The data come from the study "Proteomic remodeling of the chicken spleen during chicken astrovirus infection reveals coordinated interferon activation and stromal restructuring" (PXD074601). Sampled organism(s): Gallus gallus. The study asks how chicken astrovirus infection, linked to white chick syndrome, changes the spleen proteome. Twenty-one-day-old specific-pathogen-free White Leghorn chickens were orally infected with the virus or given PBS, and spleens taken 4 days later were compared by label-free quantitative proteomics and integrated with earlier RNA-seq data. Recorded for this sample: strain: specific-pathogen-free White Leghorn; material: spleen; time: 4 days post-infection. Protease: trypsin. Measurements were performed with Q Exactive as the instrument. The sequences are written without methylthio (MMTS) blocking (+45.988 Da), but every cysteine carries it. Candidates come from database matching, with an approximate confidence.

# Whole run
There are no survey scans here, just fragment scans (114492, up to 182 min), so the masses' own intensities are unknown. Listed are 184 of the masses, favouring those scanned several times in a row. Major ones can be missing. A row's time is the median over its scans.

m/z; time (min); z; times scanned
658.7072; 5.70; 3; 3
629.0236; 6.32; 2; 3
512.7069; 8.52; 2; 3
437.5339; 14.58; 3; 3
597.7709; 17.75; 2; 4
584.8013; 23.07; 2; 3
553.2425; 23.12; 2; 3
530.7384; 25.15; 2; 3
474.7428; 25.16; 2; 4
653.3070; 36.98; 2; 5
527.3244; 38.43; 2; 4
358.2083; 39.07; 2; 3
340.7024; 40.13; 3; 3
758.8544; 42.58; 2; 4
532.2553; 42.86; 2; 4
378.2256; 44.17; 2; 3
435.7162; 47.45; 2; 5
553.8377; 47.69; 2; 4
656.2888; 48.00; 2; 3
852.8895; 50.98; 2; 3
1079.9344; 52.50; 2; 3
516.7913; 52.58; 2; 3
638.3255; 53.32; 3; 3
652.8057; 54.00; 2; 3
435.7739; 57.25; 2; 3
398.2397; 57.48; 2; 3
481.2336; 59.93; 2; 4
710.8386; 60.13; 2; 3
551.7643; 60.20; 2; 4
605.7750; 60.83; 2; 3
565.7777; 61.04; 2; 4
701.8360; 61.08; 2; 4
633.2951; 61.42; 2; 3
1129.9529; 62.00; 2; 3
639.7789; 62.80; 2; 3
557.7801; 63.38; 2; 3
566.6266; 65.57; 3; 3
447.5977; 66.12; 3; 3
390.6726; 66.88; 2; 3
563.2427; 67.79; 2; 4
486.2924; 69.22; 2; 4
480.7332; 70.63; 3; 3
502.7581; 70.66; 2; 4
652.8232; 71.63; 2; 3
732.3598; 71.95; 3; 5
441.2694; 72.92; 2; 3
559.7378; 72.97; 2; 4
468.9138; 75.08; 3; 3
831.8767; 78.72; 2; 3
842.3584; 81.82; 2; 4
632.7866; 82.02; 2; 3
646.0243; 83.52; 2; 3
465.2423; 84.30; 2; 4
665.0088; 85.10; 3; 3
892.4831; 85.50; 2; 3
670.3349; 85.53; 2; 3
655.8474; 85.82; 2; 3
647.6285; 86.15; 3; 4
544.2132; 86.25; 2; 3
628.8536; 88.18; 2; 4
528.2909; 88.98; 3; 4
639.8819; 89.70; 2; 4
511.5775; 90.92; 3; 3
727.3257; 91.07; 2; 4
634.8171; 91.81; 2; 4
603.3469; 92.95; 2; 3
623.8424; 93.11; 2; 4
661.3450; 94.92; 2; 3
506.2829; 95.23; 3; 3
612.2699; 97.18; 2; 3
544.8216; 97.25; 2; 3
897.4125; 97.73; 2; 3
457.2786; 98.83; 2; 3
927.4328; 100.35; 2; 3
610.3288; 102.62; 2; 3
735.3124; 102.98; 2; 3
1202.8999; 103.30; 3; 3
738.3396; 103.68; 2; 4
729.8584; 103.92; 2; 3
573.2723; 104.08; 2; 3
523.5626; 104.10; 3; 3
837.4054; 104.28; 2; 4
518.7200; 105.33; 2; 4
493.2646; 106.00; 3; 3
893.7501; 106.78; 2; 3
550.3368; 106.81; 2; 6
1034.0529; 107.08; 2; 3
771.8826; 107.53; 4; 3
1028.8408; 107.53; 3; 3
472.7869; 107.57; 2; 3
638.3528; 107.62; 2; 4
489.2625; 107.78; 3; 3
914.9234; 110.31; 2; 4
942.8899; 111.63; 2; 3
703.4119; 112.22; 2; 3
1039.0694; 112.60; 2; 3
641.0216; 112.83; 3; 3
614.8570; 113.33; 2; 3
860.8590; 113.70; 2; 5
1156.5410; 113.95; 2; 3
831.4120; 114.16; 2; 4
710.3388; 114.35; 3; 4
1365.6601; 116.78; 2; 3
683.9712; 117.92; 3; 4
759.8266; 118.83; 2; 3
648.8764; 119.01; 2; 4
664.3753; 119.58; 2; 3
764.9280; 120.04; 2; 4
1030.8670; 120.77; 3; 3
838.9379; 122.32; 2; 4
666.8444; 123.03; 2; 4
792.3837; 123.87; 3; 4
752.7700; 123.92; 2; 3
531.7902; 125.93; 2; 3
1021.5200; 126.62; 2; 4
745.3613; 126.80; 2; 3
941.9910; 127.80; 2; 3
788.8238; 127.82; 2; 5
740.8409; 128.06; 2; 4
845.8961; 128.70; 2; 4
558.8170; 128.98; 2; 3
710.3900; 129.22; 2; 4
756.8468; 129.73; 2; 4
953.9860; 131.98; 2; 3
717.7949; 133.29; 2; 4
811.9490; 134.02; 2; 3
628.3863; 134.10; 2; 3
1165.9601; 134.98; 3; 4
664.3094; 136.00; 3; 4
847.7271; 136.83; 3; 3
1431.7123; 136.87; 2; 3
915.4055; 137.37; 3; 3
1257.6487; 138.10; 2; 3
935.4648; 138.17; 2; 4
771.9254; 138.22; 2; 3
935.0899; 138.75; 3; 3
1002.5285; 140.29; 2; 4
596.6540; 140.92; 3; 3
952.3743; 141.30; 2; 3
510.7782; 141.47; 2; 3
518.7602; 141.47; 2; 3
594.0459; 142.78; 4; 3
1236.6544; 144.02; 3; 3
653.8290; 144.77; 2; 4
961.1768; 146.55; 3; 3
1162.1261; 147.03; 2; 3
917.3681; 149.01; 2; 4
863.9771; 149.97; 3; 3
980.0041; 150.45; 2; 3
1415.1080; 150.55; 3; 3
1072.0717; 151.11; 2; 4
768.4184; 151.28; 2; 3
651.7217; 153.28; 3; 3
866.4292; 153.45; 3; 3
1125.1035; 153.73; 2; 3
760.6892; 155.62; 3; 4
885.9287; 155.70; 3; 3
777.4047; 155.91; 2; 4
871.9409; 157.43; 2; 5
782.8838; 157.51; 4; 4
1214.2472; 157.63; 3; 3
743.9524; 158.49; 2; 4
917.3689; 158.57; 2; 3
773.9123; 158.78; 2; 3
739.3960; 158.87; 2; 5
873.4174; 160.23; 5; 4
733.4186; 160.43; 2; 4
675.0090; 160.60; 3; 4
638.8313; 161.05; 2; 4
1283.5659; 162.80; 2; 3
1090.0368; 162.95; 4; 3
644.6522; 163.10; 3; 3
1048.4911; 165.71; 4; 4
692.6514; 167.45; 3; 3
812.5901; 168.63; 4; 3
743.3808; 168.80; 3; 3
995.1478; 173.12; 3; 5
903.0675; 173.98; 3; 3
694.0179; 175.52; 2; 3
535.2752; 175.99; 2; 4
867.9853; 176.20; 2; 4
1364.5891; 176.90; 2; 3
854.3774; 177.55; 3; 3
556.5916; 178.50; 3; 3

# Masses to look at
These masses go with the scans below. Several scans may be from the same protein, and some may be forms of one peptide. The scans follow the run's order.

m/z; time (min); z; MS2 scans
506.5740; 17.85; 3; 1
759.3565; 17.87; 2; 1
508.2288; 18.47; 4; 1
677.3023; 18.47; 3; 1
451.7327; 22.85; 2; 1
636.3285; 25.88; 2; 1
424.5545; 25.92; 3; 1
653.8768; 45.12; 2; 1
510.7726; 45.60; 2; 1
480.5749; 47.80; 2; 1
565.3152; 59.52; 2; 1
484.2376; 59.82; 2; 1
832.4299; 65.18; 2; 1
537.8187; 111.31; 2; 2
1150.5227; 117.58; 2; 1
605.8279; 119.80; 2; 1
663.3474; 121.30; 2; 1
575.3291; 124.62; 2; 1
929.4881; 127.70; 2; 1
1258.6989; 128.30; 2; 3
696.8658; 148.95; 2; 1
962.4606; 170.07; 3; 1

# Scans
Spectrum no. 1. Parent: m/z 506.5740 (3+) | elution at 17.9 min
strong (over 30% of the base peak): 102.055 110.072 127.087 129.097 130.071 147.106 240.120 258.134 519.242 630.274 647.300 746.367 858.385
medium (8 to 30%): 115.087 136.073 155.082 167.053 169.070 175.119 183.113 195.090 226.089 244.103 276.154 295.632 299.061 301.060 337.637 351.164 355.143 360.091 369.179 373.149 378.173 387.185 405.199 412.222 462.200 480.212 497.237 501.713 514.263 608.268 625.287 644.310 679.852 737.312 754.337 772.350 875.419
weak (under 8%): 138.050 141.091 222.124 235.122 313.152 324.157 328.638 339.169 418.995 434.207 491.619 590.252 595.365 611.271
Rank 1: EKEQQEVQNEEK 0.99
Source protein: Pinin (PNN, E1C2F2)
Annotated peaks: a1 at 102.055 | y2 at 276.154 | b5-H2O++ at 313.152 | y5++ at 324.157 | b3-H2O at 369.179 | b3 at 387.185 | y3 at 405.199 | b4-H2O at 497.237 | int(KEQQ) at 514.263 | y4 at 519.242 | b5-H2O at 625.287 | y5-NH3 at 630.274 | y5 at 647.300 | y6 at 746.367 | b6-H2O at 754.337 | b6 at 772.350 | y7-NH3 at 858.385 | y7 at 875.419

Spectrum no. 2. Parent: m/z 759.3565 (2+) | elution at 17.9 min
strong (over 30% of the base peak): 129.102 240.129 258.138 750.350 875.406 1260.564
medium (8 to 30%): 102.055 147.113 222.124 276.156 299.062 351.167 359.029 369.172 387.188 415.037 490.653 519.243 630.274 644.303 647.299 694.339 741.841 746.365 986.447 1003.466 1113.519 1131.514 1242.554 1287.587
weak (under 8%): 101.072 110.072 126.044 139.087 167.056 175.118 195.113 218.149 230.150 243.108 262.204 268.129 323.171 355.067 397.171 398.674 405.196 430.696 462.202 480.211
The same neutral mass as scan 1, in a different charge state and at about the same time. The peaks in common include that scan's b3, y2, y3, y4, y5, y6 and y7.
Rank 1: EKEQQEVQNEEK 0.99
Source protein: Pinin (PNN, E1C2F2)
Annotated peaks: Q immonium at 101.072 | a1 at 102.055 | y1-H2O at 129.102 | y1 at 147.113 | a2 at 230.150 | int(QN) at 243.108 | y2 at 276.156 | b3-H2O at 369.172 | b3 at 387.188 | y3 at 405.196 | y4 at 519.243 | y5-NH3 at 630.274 | y5 at 647.299 | y6 at 746.365 | parent-H2O++ at 750.350 | y7 at 875.406 | y8-NH3 at 986.447 | y8 at 1003.466 | b9 at 1113.519 | y9 at 1131.514 | b10 at 1242.554 | y10 at 1260.564

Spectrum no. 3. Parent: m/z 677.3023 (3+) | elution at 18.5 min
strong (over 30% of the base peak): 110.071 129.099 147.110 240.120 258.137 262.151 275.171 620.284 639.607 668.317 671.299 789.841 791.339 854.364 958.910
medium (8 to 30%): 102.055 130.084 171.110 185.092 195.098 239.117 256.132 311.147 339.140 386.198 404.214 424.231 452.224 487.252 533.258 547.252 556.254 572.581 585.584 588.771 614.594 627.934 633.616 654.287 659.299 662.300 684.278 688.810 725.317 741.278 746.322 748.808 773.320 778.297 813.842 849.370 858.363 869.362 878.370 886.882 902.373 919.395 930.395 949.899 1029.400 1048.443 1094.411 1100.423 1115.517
Rank 1: IGSGHSDAEKEQEEEEQK 0.99
Source protein: Pinin (PNN, E1C2F2)
Annotated peaks: E immonium at 102.055 | H immonium at 110.071 | y1-NH3 at 130.084 | b2 at 171.110 | y2 at 275.171 | int(GSGH) at 339.140 | y3-H2O at 386.198 | y3 at 404.214 | a5 at 424.231 | b5 at 452.224 | y4 at 533.258 | b11-H2O++ at 547.252 | b11++ at 556.254 | y9++ at 588.771 | b12++ at 620.284 | y17+++ at 639.607 | b7 at 654.287 | y5 at 662.300 | parent-H2O+++ at 671.299 | y11++ at 688.810 | b8 at 725.317 | y12++ at 746.322 | y6-H2O at 773.320 | y13++ at 789.841 | y6 at 791.339 | b15++ at 813.842 | y14-H2O++ at 849.370 | b9 at 854.364 | y14++ at 858.363 | b16-H2O++ at 869.362 | b16++ at 878.370 | y15++ at 886.882 | y7-NH3 at 902.373 | y7 at 919.395 | y16++ at 930.395 | y17-H2O++ at 949.899 | y17++ at 958.910 | y8 at 1048.443

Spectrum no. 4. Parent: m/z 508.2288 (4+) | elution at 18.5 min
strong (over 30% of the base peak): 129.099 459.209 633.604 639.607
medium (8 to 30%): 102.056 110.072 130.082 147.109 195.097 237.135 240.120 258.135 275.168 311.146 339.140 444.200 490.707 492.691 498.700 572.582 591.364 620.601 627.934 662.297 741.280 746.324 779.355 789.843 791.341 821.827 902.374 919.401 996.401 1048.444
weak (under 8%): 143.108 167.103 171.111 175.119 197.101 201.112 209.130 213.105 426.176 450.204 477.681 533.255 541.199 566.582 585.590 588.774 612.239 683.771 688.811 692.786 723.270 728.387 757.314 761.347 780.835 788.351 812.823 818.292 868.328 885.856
Same neutral mass as scan 3, at another charge and at about the same time. The peaks in common include scan 3's y6, y7, y8, y9++, y11++, y12++, y13++ and y17+++.
Rank 1: IGSGHSDAEKEQEEEEQK 0.99
Source protein: Pinin (PNN, E1C2F2)
Annotated peaks: E immonium at 102.056 | H immonium at 110.072 | b2 at 171.111 | y2 at 275.168 | int(GSGH) at 339.140 | y4 at 533.255 | y14+++ at 572.582 | y9++ at 588.774 | y16+++ at 620.601 | y17+++ at 639.607 | y5 at 662.297 | y11++ at 688.811 | y12++ at 746.324 | y13-H2O++ at 780.835 | y13++ at 789.843 | y6 at 791.341 | y7-NH3 at 902.374 | y7 at 919.401 | y8 at 1048.444

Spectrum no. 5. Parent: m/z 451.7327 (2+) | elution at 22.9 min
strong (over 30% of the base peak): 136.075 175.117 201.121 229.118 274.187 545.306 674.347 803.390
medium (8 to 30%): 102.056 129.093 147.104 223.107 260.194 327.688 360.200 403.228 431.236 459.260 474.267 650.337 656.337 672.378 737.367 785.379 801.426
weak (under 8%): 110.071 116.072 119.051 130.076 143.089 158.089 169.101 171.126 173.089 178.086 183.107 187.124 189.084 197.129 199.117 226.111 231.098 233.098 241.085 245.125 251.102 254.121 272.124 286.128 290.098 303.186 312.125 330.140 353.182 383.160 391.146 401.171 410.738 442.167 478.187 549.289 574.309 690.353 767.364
Rank 1: VEEAAEVR 0.99
Source protein: Pinin (PNN, E1C2F2)
Annotated peaks: E immonium at 102.056 | y1 at 175.117 | a2 at 201.121 | b2 at 229.118 | int(EAA) at 272.124 | y2 at 274.187 | y3 at 403.228 | y4 at 474.267 | y5 at 545.306 | y6-H2O at 656.337 | y6 at 674.347 | y7-H2O at 785.379 | y7 at 803.390
Apparently also in the isolation window: VEQLAGQR (2+), giving y3 at 360.200 | y4 at 431.236 | y6 at 672.378 | y7 at 801.426

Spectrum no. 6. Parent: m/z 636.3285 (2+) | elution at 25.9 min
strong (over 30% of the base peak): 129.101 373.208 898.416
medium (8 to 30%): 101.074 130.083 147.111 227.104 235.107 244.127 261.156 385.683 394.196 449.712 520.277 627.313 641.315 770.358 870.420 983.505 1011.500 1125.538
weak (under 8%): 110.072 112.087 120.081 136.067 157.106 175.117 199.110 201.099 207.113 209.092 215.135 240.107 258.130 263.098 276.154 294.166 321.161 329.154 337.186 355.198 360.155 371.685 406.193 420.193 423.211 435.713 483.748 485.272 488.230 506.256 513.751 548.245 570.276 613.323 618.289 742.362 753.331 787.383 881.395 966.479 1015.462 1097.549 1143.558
Rank 1: RHEFAEQINK 0.99
Source protein: Pinin (PNN, E1C2F2)
Annotated peaks: H immonium at 110.072 | R-NH3 immonium at 112.087 | F immonium at 120.081 | y1-H2O at 129.101 | y1 at 147.111 | y2-NH3 at 244.127 | y2 at 261.156 | b2-H2O at 276.154 | b2 at 294.166 | b5++ at 321.161 | b6++ at 385.683 | b3 at 423.211 | b7++ at 449.712 | y4-NH3 at 485.272 | b8++ at 506.256 | b4 at 570.276 | a5 at 613.323 | b5 at 641.315 | a6 at 742.362 | b6-NH3 at 753.331 | b6 at 770.358 | a7 at 870.420 | b7-NH3 at 881.395 | b7 at 898.416 | a8 at 983.505 | b8 at 1011.500 | a9 at 1097.549 | b9 at 1125.538

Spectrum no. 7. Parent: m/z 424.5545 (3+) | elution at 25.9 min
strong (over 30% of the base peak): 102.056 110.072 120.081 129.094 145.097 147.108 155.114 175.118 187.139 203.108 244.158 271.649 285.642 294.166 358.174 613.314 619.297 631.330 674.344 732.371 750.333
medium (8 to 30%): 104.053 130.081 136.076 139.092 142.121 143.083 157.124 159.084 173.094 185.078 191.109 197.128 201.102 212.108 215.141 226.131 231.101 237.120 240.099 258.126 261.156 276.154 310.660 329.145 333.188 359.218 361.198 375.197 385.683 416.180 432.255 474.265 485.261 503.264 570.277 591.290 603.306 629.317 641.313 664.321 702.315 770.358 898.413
The same neutral mass as scan 6, in a different charge state and at about the same time. Shared peaks include scan 6's b2, b4, b5, b6, b6++, b7 and y2.
Rank 1: RHEFAEQINK 0.99
Source protein: Pinin (PNN, E1C2F2)
Annotated peaks: E immonium at 102.056 | H immonium at 110.072 | F immonium at 120.081 | b3++ at 212.108 | y2 at 261.156 | b2-H2O at 276.154 | b4++ at 285.642 | b2 at 294.166 | int(AEQ) at 329.145 | b6++ at 385.683 | b4 at 570.277 | b5 at 641.313 | b6 at 770.358 | b7 at 898.413

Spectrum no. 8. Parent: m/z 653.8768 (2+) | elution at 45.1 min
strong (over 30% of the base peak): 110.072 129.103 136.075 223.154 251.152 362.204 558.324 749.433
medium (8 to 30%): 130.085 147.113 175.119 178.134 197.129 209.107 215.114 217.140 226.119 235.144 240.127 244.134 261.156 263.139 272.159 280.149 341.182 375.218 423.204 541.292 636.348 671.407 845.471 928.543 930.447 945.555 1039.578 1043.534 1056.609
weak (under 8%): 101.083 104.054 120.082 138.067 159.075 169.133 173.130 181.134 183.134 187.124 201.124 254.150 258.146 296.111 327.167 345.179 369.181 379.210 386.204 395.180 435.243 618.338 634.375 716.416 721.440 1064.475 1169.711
Rank 1: HIQGTVLPVTNK 0.99
Source protein: Ribosomal L1 domain-containing protein 1 (RSL1D1, A0A8V0ZD69)
Annotated peaks: H immonium at 110.072 | y1-H2O at 129.103 | y1-NH3 at 130.085 | y1 at 147.113 | int(GT) at 159.075 | int(PV-CO) at 169.133 | int(TV-CO) at 173.130 | int(PV) at 197.129 | int(TV) at 201.124 | a2 at 223.154 | y2-NH3 at 244.134 | b2 at 251.152 | int(GTV) at 258.146 | y2 at 261.156 | y3-NH3 at 345.179 | y3 at 362.204 | b7++ at 375.218 | b3 at 379.210 | int(QGTV) at 386.204 | y5-NH3 at 541.292 | y5 at 558.324 | b6-H2O at 618.338 | b6 at 636.348 | y6 at 671.407 | a7 at 721.440 | b7 at 749.433 | y9 at 928.543 | b9 at 945.555 | y10-NH3 at 1039.578 | y10 at 1056.609

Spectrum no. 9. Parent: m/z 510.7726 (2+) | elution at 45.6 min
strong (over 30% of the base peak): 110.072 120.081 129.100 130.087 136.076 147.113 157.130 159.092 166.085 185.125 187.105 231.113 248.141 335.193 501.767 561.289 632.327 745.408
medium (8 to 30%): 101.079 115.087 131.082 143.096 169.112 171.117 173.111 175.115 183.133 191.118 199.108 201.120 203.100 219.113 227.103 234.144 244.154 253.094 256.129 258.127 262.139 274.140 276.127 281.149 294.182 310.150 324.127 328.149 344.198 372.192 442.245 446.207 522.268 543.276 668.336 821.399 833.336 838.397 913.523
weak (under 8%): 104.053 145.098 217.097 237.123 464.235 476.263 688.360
Rank 1: QFLAPETSK 0.99
Source protein: Ribosomal L1 domain-containing protein 1 (RSL1D1, A0A8V0ZD69)
Annotated peaks: F immonium at 120.081 | y1-NH3 at 130.087 | y1 at 147.113 | y2 at 234.144 | a2 at 248.141 | b2-H2O at 258.127 | y5++ at 281.149 | int(PET) at 328.149 | y3 at 335.193 | b3-NH3 at 372.192 | b4-H2O at 442.245 | y4 at 464.235 | parent-H2O++ at 501.767 | y5-H2O at 543.276 | y5 at 561.289 | y6 at 632.327 | b6-H2O at 668.336 | y7 at 745.408

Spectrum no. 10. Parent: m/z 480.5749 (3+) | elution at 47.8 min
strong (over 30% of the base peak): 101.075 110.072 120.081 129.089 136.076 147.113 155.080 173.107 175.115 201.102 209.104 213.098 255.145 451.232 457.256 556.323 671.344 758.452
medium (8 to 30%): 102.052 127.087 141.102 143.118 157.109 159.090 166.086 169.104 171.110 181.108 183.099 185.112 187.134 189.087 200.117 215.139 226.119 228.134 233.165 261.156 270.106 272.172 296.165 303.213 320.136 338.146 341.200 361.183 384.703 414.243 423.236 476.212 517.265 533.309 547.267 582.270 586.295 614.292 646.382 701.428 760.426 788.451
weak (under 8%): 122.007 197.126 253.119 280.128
Rank 1: HAELYGPDVGQPR isolated at M+1 0.99
Source protein: Heparanase (HPSE, A0A8V0XAC6)
Annotated peaks: H immonium at 110.072 | Y immonium at 136.076 | y1-H2O at 157.109 | a2 at 181.108 | b2 at 209.104 | b4++ at 226.119 | y2-NH3 at 255.145 | y2 at 272.172 | b3-H2O at 320.136 | b3 at 338.146 | y7++ at 384.703 | a4 at 423.236 | b4 at 451.232 | y4 at 457.256 | y5 at 556.323 | a5 at 586.295 | b5 at 614.292 | y6 at 671.344

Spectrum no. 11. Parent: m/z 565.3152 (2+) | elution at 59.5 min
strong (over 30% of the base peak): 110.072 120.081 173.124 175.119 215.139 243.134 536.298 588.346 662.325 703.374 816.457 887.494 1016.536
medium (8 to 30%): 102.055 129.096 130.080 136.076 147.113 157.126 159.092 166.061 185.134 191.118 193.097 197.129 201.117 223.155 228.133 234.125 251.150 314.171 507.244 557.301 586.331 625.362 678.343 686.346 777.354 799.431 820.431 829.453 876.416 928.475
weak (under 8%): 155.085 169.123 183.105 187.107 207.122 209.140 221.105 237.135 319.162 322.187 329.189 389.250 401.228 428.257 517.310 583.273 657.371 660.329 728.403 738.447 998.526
Rank 1: IEAIDAQTIR 0.99
Source protein: Mitochondrial-processing peptidase subunit beta (PMPCB, A0A8V0XXZ6)
Annotated peaks: E immonium at 102.055 | y1 at 175.119 | a2 at 215.139 | b2 at 243.134 | b3 at 314.171 | y3 at 389.250 | y4 at 517.310 | y5 at 588.346 | y6-NH3 at 686.346 | y6 at 703.374 | y7-NH3 at 799.431 | y7 at 816.457 | y8 at 887.494 | y9-H2O at 998.526 | y9 at 1016.536

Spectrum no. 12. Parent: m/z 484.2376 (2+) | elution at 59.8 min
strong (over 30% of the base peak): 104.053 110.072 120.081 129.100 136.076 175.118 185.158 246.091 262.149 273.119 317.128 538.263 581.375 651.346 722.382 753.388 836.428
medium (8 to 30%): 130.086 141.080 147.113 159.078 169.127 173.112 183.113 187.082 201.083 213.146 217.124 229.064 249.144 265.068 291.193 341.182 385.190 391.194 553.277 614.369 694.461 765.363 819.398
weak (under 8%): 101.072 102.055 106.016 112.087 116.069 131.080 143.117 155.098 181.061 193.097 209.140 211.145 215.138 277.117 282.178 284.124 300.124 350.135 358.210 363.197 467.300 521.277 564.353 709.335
Rank 1: MNAIFESR 0.99
Source protein: Pinin (PNN, E1C2F2)
Annotated peaks: E immonium at 102.055 | M immonium at 104.053 | R-NH3 immonium at 112.087 | F immonium at 120.081 | y1 at 175.118 | b2-NH3 at 229.064 | b2 at 246.091 | y2 at 262.149 | b3 at 317.128 | y3 at 391.194 | y4 at 538.263 | y5 at 651.346 | y6 at 722.382 | y7-NH3 at 819.398 | y7 at 836.428

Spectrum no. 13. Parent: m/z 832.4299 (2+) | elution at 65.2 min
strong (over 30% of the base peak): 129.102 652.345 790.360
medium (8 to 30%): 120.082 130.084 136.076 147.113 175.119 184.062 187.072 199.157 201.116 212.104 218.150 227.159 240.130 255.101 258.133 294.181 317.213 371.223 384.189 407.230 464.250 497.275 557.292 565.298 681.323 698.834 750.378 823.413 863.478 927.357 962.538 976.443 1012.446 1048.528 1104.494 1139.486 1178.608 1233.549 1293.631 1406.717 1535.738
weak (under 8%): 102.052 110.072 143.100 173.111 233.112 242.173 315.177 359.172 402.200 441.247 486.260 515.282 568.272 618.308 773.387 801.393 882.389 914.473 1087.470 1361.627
Rank 1: KEIDESVLGQTGPYK 0.99
Source protein: Mitochondrial import inner membrane translocase subunit TIM44 (TIMM44, F1NU71)
Annotated peaks: y1-H2O at 129.102 | y1-NH3 at 130.084 | Y immonium at 136.076 | y1 at 147.113 | b2-H2O at 240.130 | b3 at 371.223 | int(QTGP) at 384.189 | y3 at 407.230 | y4 at 464.250 | b4 at 486.260 | y5 at 565.298 | y7 at 750.378 | b7 at 801.393 | parent-H2O++ at 823.413 | y8 at 863.478 | b8 at 914.473 | y9 at 962.538 | y11 at 1178.608 | y12 at 1293.631 | y13 at 1406.717 | y14 at 1535.738

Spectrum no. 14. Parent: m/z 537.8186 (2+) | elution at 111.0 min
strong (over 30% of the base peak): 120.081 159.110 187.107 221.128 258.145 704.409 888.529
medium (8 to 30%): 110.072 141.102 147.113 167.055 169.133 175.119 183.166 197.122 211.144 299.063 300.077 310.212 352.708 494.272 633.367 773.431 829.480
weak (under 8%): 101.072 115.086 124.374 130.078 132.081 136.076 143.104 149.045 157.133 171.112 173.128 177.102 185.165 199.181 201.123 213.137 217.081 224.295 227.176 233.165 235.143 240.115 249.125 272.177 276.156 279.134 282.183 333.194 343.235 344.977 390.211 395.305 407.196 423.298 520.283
Rank 1: SVALPIFTAR 0.98
Source protein: Ribosomal L1 domain-containing protein 1 (RSL1D1, A0A8V0ZD69)
Annotated peaks: F immonium at 120.081 | a2 at 159.110 | int(VA) at 171.112 | y1 at 175.119 | b2 at 187.107 | int(LP) at 211.144 | int(FT-CO) at 221.128 | int(FT) at 249.125 | b3 at 258.145 | int(ALP) at 282.183 | y6++ at 352.708 | y4 at 494.272 | y6 at 704.409 | b8 at 829.480 | y8 at 888.529

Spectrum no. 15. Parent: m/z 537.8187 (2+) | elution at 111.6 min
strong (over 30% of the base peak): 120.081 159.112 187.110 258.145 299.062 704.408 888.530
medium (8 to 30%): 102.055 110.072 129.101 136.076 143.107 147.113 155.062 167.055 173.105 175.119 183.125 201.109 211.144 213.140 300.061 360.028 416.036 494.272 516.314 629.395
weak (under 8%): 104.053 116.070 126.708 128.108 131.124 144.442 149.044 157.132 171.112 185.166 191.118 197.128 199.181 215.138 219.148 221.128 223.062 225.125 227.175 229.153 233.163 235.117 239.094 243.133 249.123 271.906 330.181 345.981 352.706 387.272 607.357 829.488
The same precursor as scan 14. Recurring here: that scan's b2, b3, b8, y1, y4, y6, y6++ and y8.
Rank 1: SVALPIFTAR 0.99
Source protein: Ribosomal L1 domain-containing protein 1 (RSL1D1, A0A8V0ZD69)
Annotated peaks: F immonium at 120.081 | a2 at 159.112 | int(VA) at 171.112 | y1 at 175.119 | b2 at 187.110 | int(LP) at 211.144 | int(FT-CO) at 221.128 | int(FT) at 249.123 | b3 at 258.145 | y3-NH3 at 330.181 | y6++ at 352.706 | y4 at 494.272 | y5 at 607.357 | y6 at 704.408 | b8 at 829.488 | y8 at 888.530

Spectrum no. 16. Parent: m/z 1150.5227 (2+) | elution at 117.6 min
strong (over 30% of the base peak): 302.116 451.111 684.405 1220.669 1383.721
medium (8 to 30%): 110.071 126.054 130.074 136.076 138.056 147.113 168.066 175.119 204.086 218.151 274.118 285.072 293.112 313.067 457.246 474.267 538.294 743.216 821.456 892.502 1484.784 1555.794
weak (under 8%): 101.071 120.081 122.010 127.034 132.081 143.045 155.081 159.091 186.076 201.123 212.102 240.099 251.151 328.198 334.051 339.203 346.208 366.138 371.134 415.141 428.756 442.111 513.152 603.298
Rank 1: DWCYEATYSQLAHPIQQAK isolated at M+2 0.99
Source protein: Mitochondrial import inner membrane translocase subunit TIM44 (TIMM44, F1NU71)
Annotated peaks: Q immonium at 101.071 | H immonium at 110.071 | Y immonium at 136.076 | y1 at 147.113 | W immonium at 159.091 | y2-NH3 at 201.123 | y2 at 218.151 | a2 at 274.118 | int(CY-CO) at 285.072 | int(YE) at 293.112 | b2 at 302.116 | int(CY) at 313.067 | y3-H2O at 328.198 | int(PIQ) at 339.203 | y3 at 346.208 | int(CYE) at 442.111 | b3 at 451.111 | y4-NH3 at 457.246 | y4 at 474.267 | y6 at 684.405 | b5 at 743.216 | y7 at 821.456 | y8 at 892.502 | y11 at 1220.669 | y13 at 1484.784

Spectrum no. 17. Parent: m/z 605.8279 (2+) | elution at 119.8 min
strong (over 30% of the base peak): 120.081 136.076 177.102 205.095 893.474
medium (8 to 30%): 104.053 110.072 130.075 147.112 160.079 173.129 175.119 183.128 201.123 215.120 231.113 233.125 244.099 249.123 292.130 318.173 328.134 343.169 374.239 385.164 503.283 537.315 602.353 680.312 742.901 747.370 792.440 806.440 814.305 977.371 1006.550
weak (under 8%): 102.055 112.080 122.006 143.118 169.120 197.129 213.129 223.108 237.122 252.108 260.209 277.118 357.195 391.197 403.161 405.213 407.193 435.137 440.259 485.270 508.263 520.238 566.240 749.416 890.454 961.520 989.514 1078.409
Rank 1: GFISGFVENIK 0.99
Source protein: Mitochondrial import inner membrane translocase subunit TIM44 (TIMM44, F1NU71)
Annotated peaks: E immonium at 102.055 | F immonium at 120.081 | y1 at 147.112 | int(IS-CO) at 173.129 | a2 at 177.102 | int(IS) at 201.123 | b2 at 205.095 | int(SGF) at 292.130 | y3 at 374.239 | int(SGFV) at 391.197 | b4 at 405.213 | y4-H2O at 485.270 | y4 at 503.283 | y5 at 602.353 | y6 at 749.416 | y7 at 806.440 | y8 at 893.474 | y9-NH3 at 989.514 | y9 at 1006.550

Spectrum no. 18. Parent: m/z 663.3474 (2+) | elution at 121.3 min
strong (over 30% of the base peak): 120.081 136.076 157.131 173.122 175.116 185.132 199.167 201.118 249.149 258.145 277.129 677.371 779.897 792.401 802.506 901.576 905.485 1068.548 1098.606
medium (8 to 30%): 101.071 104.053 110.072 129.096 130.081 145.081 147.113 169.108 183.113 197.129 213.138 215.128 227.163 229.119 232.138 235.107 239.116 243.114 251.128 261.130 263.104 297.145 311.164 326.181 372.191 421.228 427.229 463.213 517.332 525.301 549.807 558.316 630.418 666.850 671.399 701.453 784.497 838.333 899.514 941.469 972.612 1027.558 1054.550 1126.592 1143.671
Rank 1: SGIYIDGFQLGR 0.99
Source protein: Heparanase (HPSE, A0A8V0XAC6)
Annotated peaks: Q immonium at 101.071 | F immonium at 120.081 | Y immonium at 136.076 | y2 at 232.138 | b3 at 258.145 | y6 at 677.371 | y7 at 792.401 | y8 at 905.485 | y9 at 1068.548

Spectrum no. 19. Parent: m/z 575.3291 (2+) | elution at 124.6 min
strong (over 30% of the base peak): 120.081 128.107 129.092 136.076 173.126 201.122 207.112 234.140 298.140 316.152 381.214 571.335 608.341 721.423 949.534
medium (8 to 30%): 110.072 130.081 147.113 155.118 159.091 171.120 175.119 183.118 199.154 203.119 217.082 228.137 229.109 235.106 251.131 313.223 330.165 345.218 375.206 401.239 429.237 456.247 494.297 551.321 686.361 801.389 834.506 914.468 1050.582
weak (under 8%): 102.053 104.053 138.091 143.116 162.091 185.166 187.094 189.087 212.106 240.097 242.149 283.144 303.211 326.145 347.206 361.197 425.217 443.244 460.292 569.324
Rank 1: VTDLIGGLFSK 0.99
Source protein: Mitochondrial import inner membrane translocase subunit TIM44 (TIMM44, F1NU71)
Annotated peaks: F immonium at 120.081 | y1 at 147.113 | a2 at 173.126 | int(TD-CO) at 189.087 | b2 at 201.122 | int(TD) at 217.082 | b3-H2O at 298.140 | b3 at 316.152 | int(TDL) at 330.165 | int(GGLF) at 375.206 | y3 at 381.214 | a4 at 401.239 | b4 at 429.237 | y4 at 494.297 | y5 at 551.321 | y6 at 608.341 | y7 at 721.423 | y8 at 834.506 | y9 at 949.534 | y10 at 1050.582
Apparently also in the isolation window: SFLDDPIWR (2+), giving y1 at 175.119 | b2 at 235.106 | y2 at 361.197 | y4 at 571.335 | y5 at 686.361 | y6 at 801.389 | y7 at 914.468

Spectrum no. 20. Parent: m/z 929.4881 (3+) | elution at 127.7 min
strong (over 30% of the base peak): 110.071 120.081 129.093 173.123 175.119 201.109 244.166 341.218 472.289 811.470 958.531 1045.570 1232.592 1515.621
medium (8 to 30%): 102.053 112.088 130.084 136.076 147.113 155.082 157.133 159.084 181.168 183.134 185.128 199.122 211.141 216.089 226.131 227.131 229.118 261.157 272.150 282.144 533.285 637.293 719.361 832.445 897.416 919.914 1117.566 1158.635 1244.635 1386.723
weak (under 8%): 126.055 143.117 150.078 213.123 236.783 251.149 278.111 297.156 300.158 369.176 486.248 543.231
Rank 1: none found

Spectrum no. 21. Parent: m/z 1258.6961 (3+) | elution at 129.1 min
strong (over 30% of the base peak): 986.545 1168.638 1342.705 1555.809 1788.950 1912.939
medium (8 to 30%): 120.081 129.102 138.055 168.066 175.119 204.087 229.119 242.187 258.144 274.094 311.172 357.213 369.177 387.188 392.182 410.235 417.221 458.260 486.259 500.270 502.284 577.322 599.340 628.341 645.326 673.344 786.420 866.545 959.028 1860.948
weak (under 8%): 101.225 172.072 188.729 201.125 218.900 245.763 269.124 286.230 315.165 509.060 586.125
Rank 1: not identified

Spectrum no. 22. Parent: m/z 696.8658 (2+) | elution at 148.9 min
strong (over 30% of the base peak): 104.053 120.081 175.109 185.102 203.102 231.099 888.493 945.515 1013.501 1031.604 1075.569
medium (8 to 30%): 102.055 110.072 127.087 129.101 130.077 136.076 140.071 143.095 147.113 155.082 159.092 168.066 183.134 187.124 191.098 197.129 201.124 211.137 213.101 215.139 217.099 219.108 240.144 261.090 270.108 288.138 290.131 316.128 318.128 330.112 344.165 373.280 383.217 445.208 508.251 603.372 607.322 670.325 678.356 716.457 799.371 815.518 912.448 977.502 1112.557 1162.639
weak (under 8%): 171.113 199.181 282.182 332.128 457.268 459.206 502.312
Rank 1: TEMSEVLTEILK 0.99
Source protein: Mitochondrial import inner membrane translocase subunit TIM44 (TIMM44, F1NU71)
Annotated peaks: E immonium at 102.055 | M immonium at 104.053 | y1-H2O at 129.101 | y1 at 147.113 | a2 at 203.102 | b2 at 231.099 | y3 at 373.280 | int(LTEI) at 457.268 | y5 at 603.372 | y6 at 716.457 | y7 at 815.518 | y9 at 1031.604 | y10 at 1162.639
Apparently also in the isolation window: LGPDFCADIVTIETADHAR (3+), giving b2 at 171.113 | y3 at 383.217 | y6 at 670.325 | y7 at 799.371 | y8 at 912.448 | y9 at 1013.501

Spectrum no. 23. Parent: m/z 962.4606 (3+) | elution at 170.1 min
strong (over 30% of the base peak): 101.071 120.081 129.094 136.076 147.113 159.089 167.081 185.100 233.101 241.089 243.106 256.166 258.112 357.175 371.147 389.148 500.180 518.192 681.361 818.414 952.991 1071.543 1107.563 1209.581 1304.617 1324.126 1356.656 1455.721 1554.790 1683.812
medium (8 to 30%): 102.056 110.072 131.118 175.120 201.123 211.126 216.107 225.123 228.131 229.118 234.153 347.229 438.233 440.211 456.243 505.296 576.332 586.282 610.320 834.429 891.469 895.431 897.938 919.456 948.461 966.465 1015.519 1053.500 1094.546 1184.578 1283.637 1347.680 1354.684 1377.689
Rank 1: EMQEVETNLQEVVFDYLHATAYQK 0.99
Source protein: Mitochondrial-processing peptidase subunit beta (PMPCB, A0A8V0XXZ6)
Annotated peaks: Q immonium at 101.071 | a1 at 102.056 | H immonium at 110.072 | F immonium at 120.081 | Y immonium at 136.076 | y1 at 147.113 | int(QEV) at 357.175 | b3 at 389.148 | y3 at 438.233 | int(QEVV) at 456.243 | b4-H2O at 500.180 | b4 at 518.192 | y5 at 610.320 | y6 at 681.361 | y7 at 818.414 | y15-NH3++ at 897.938 | y9 at 1094.546 | y20++ at 1184.578 | y10 at 1209.581 | y22-NH3++ at 1304.617 | y11 at 1356.656 | y12 at 1455.721 | y13 at 1554.790 | y14 at 1683.812

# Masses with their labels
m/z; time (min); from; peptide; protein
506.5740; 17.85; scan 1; EKEQQEVQNEEK; PNN
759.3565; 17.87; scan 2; EKEQQEVQNEEK; PNN
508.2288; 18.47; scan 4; IGSGHSDAEKEQEEEEQK; PNN
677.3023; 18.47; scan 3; IGSGHSDAEKEQEEEEQK; PNN
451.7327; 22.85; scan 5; VEEAAEVR; PNN
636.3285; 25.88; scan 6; RHEFAEQINK; PNN
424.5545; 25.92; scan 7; RHEFAEQINK; PNN
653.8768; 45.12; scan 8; HIQGTVLPVTNK; RSL1D1
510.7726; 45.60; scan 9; QFLAPETSK; RSL1D1
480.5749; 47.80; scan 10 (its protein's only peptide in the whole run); HAELYGPDVGQPR isolated at M+1; HPSE (rests on one peptide)
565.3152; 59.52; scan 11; IEAIDAQTIR; PMPCB
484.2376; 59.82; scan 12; MNAIFESR; PNN
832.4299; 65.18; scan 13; KEIDESVLGQTGPYK; TIMM44
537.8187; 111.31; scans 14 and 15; SVALPIFTAR; RSL1D1
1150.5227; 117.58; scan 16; DWCYEATYSQLAHPIQQAK isolated at M+2; TIMM44
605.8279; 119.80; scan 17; GFISGFVENIK; TIMM44
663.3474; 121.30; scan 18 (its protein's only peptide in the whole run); SGIYIDGFQLGR; HPSE (rests on one peptide)
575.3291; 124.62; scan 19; VTDLIGGLFSK; TIMM44
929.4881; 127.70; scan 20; unassigned; -
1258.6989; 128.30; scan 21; unassigned; -
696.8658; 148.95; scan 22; TEMSEVLTEILK; TIMM44
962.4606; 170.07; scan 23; EMQEVETNLQEVVFDYLHATAYQK; PMPCB

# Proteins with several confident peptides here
- Scans 1, 2, 3, 4, 5, 6, 7 and 12: 5 peptides of Pinin (PNN, E1C2F2). These scans cover residues 263-280, 292-303, 344-361 and 368-375 of its 691 residues.
- Scans 8, 9, 14 and 15: 3 peptides of Ribosomal L1 domain-containing protein 1 (RSL1D1, A0A8V0ZD69). These scans cover residues 174-185, 235-244 and 359-367 of its 443 residues.
- Scans 10 and 18: 2 peptides of Heparanase (HPSE, A0A8V0XAC6). These scans cover residues 343-354 and 371-383 of its 654 residues.
- Scans 11 and 23: 2 peptides of Mitochondrial-processing peptidase subunit beta (PMPCB, A0A8V0XXZ6). These scans cover residues 178-201 and 440-449 of its 487 residues.
- Scans 13, 16, 17, 19 and 22: 5 peptides of Mitochondrial import inner membrane translocase subunit TIM44 (TIMM44, F1NU71). These scans cover residues 57-67, 187-201, 282-304 and 340-358 of its 451 residues.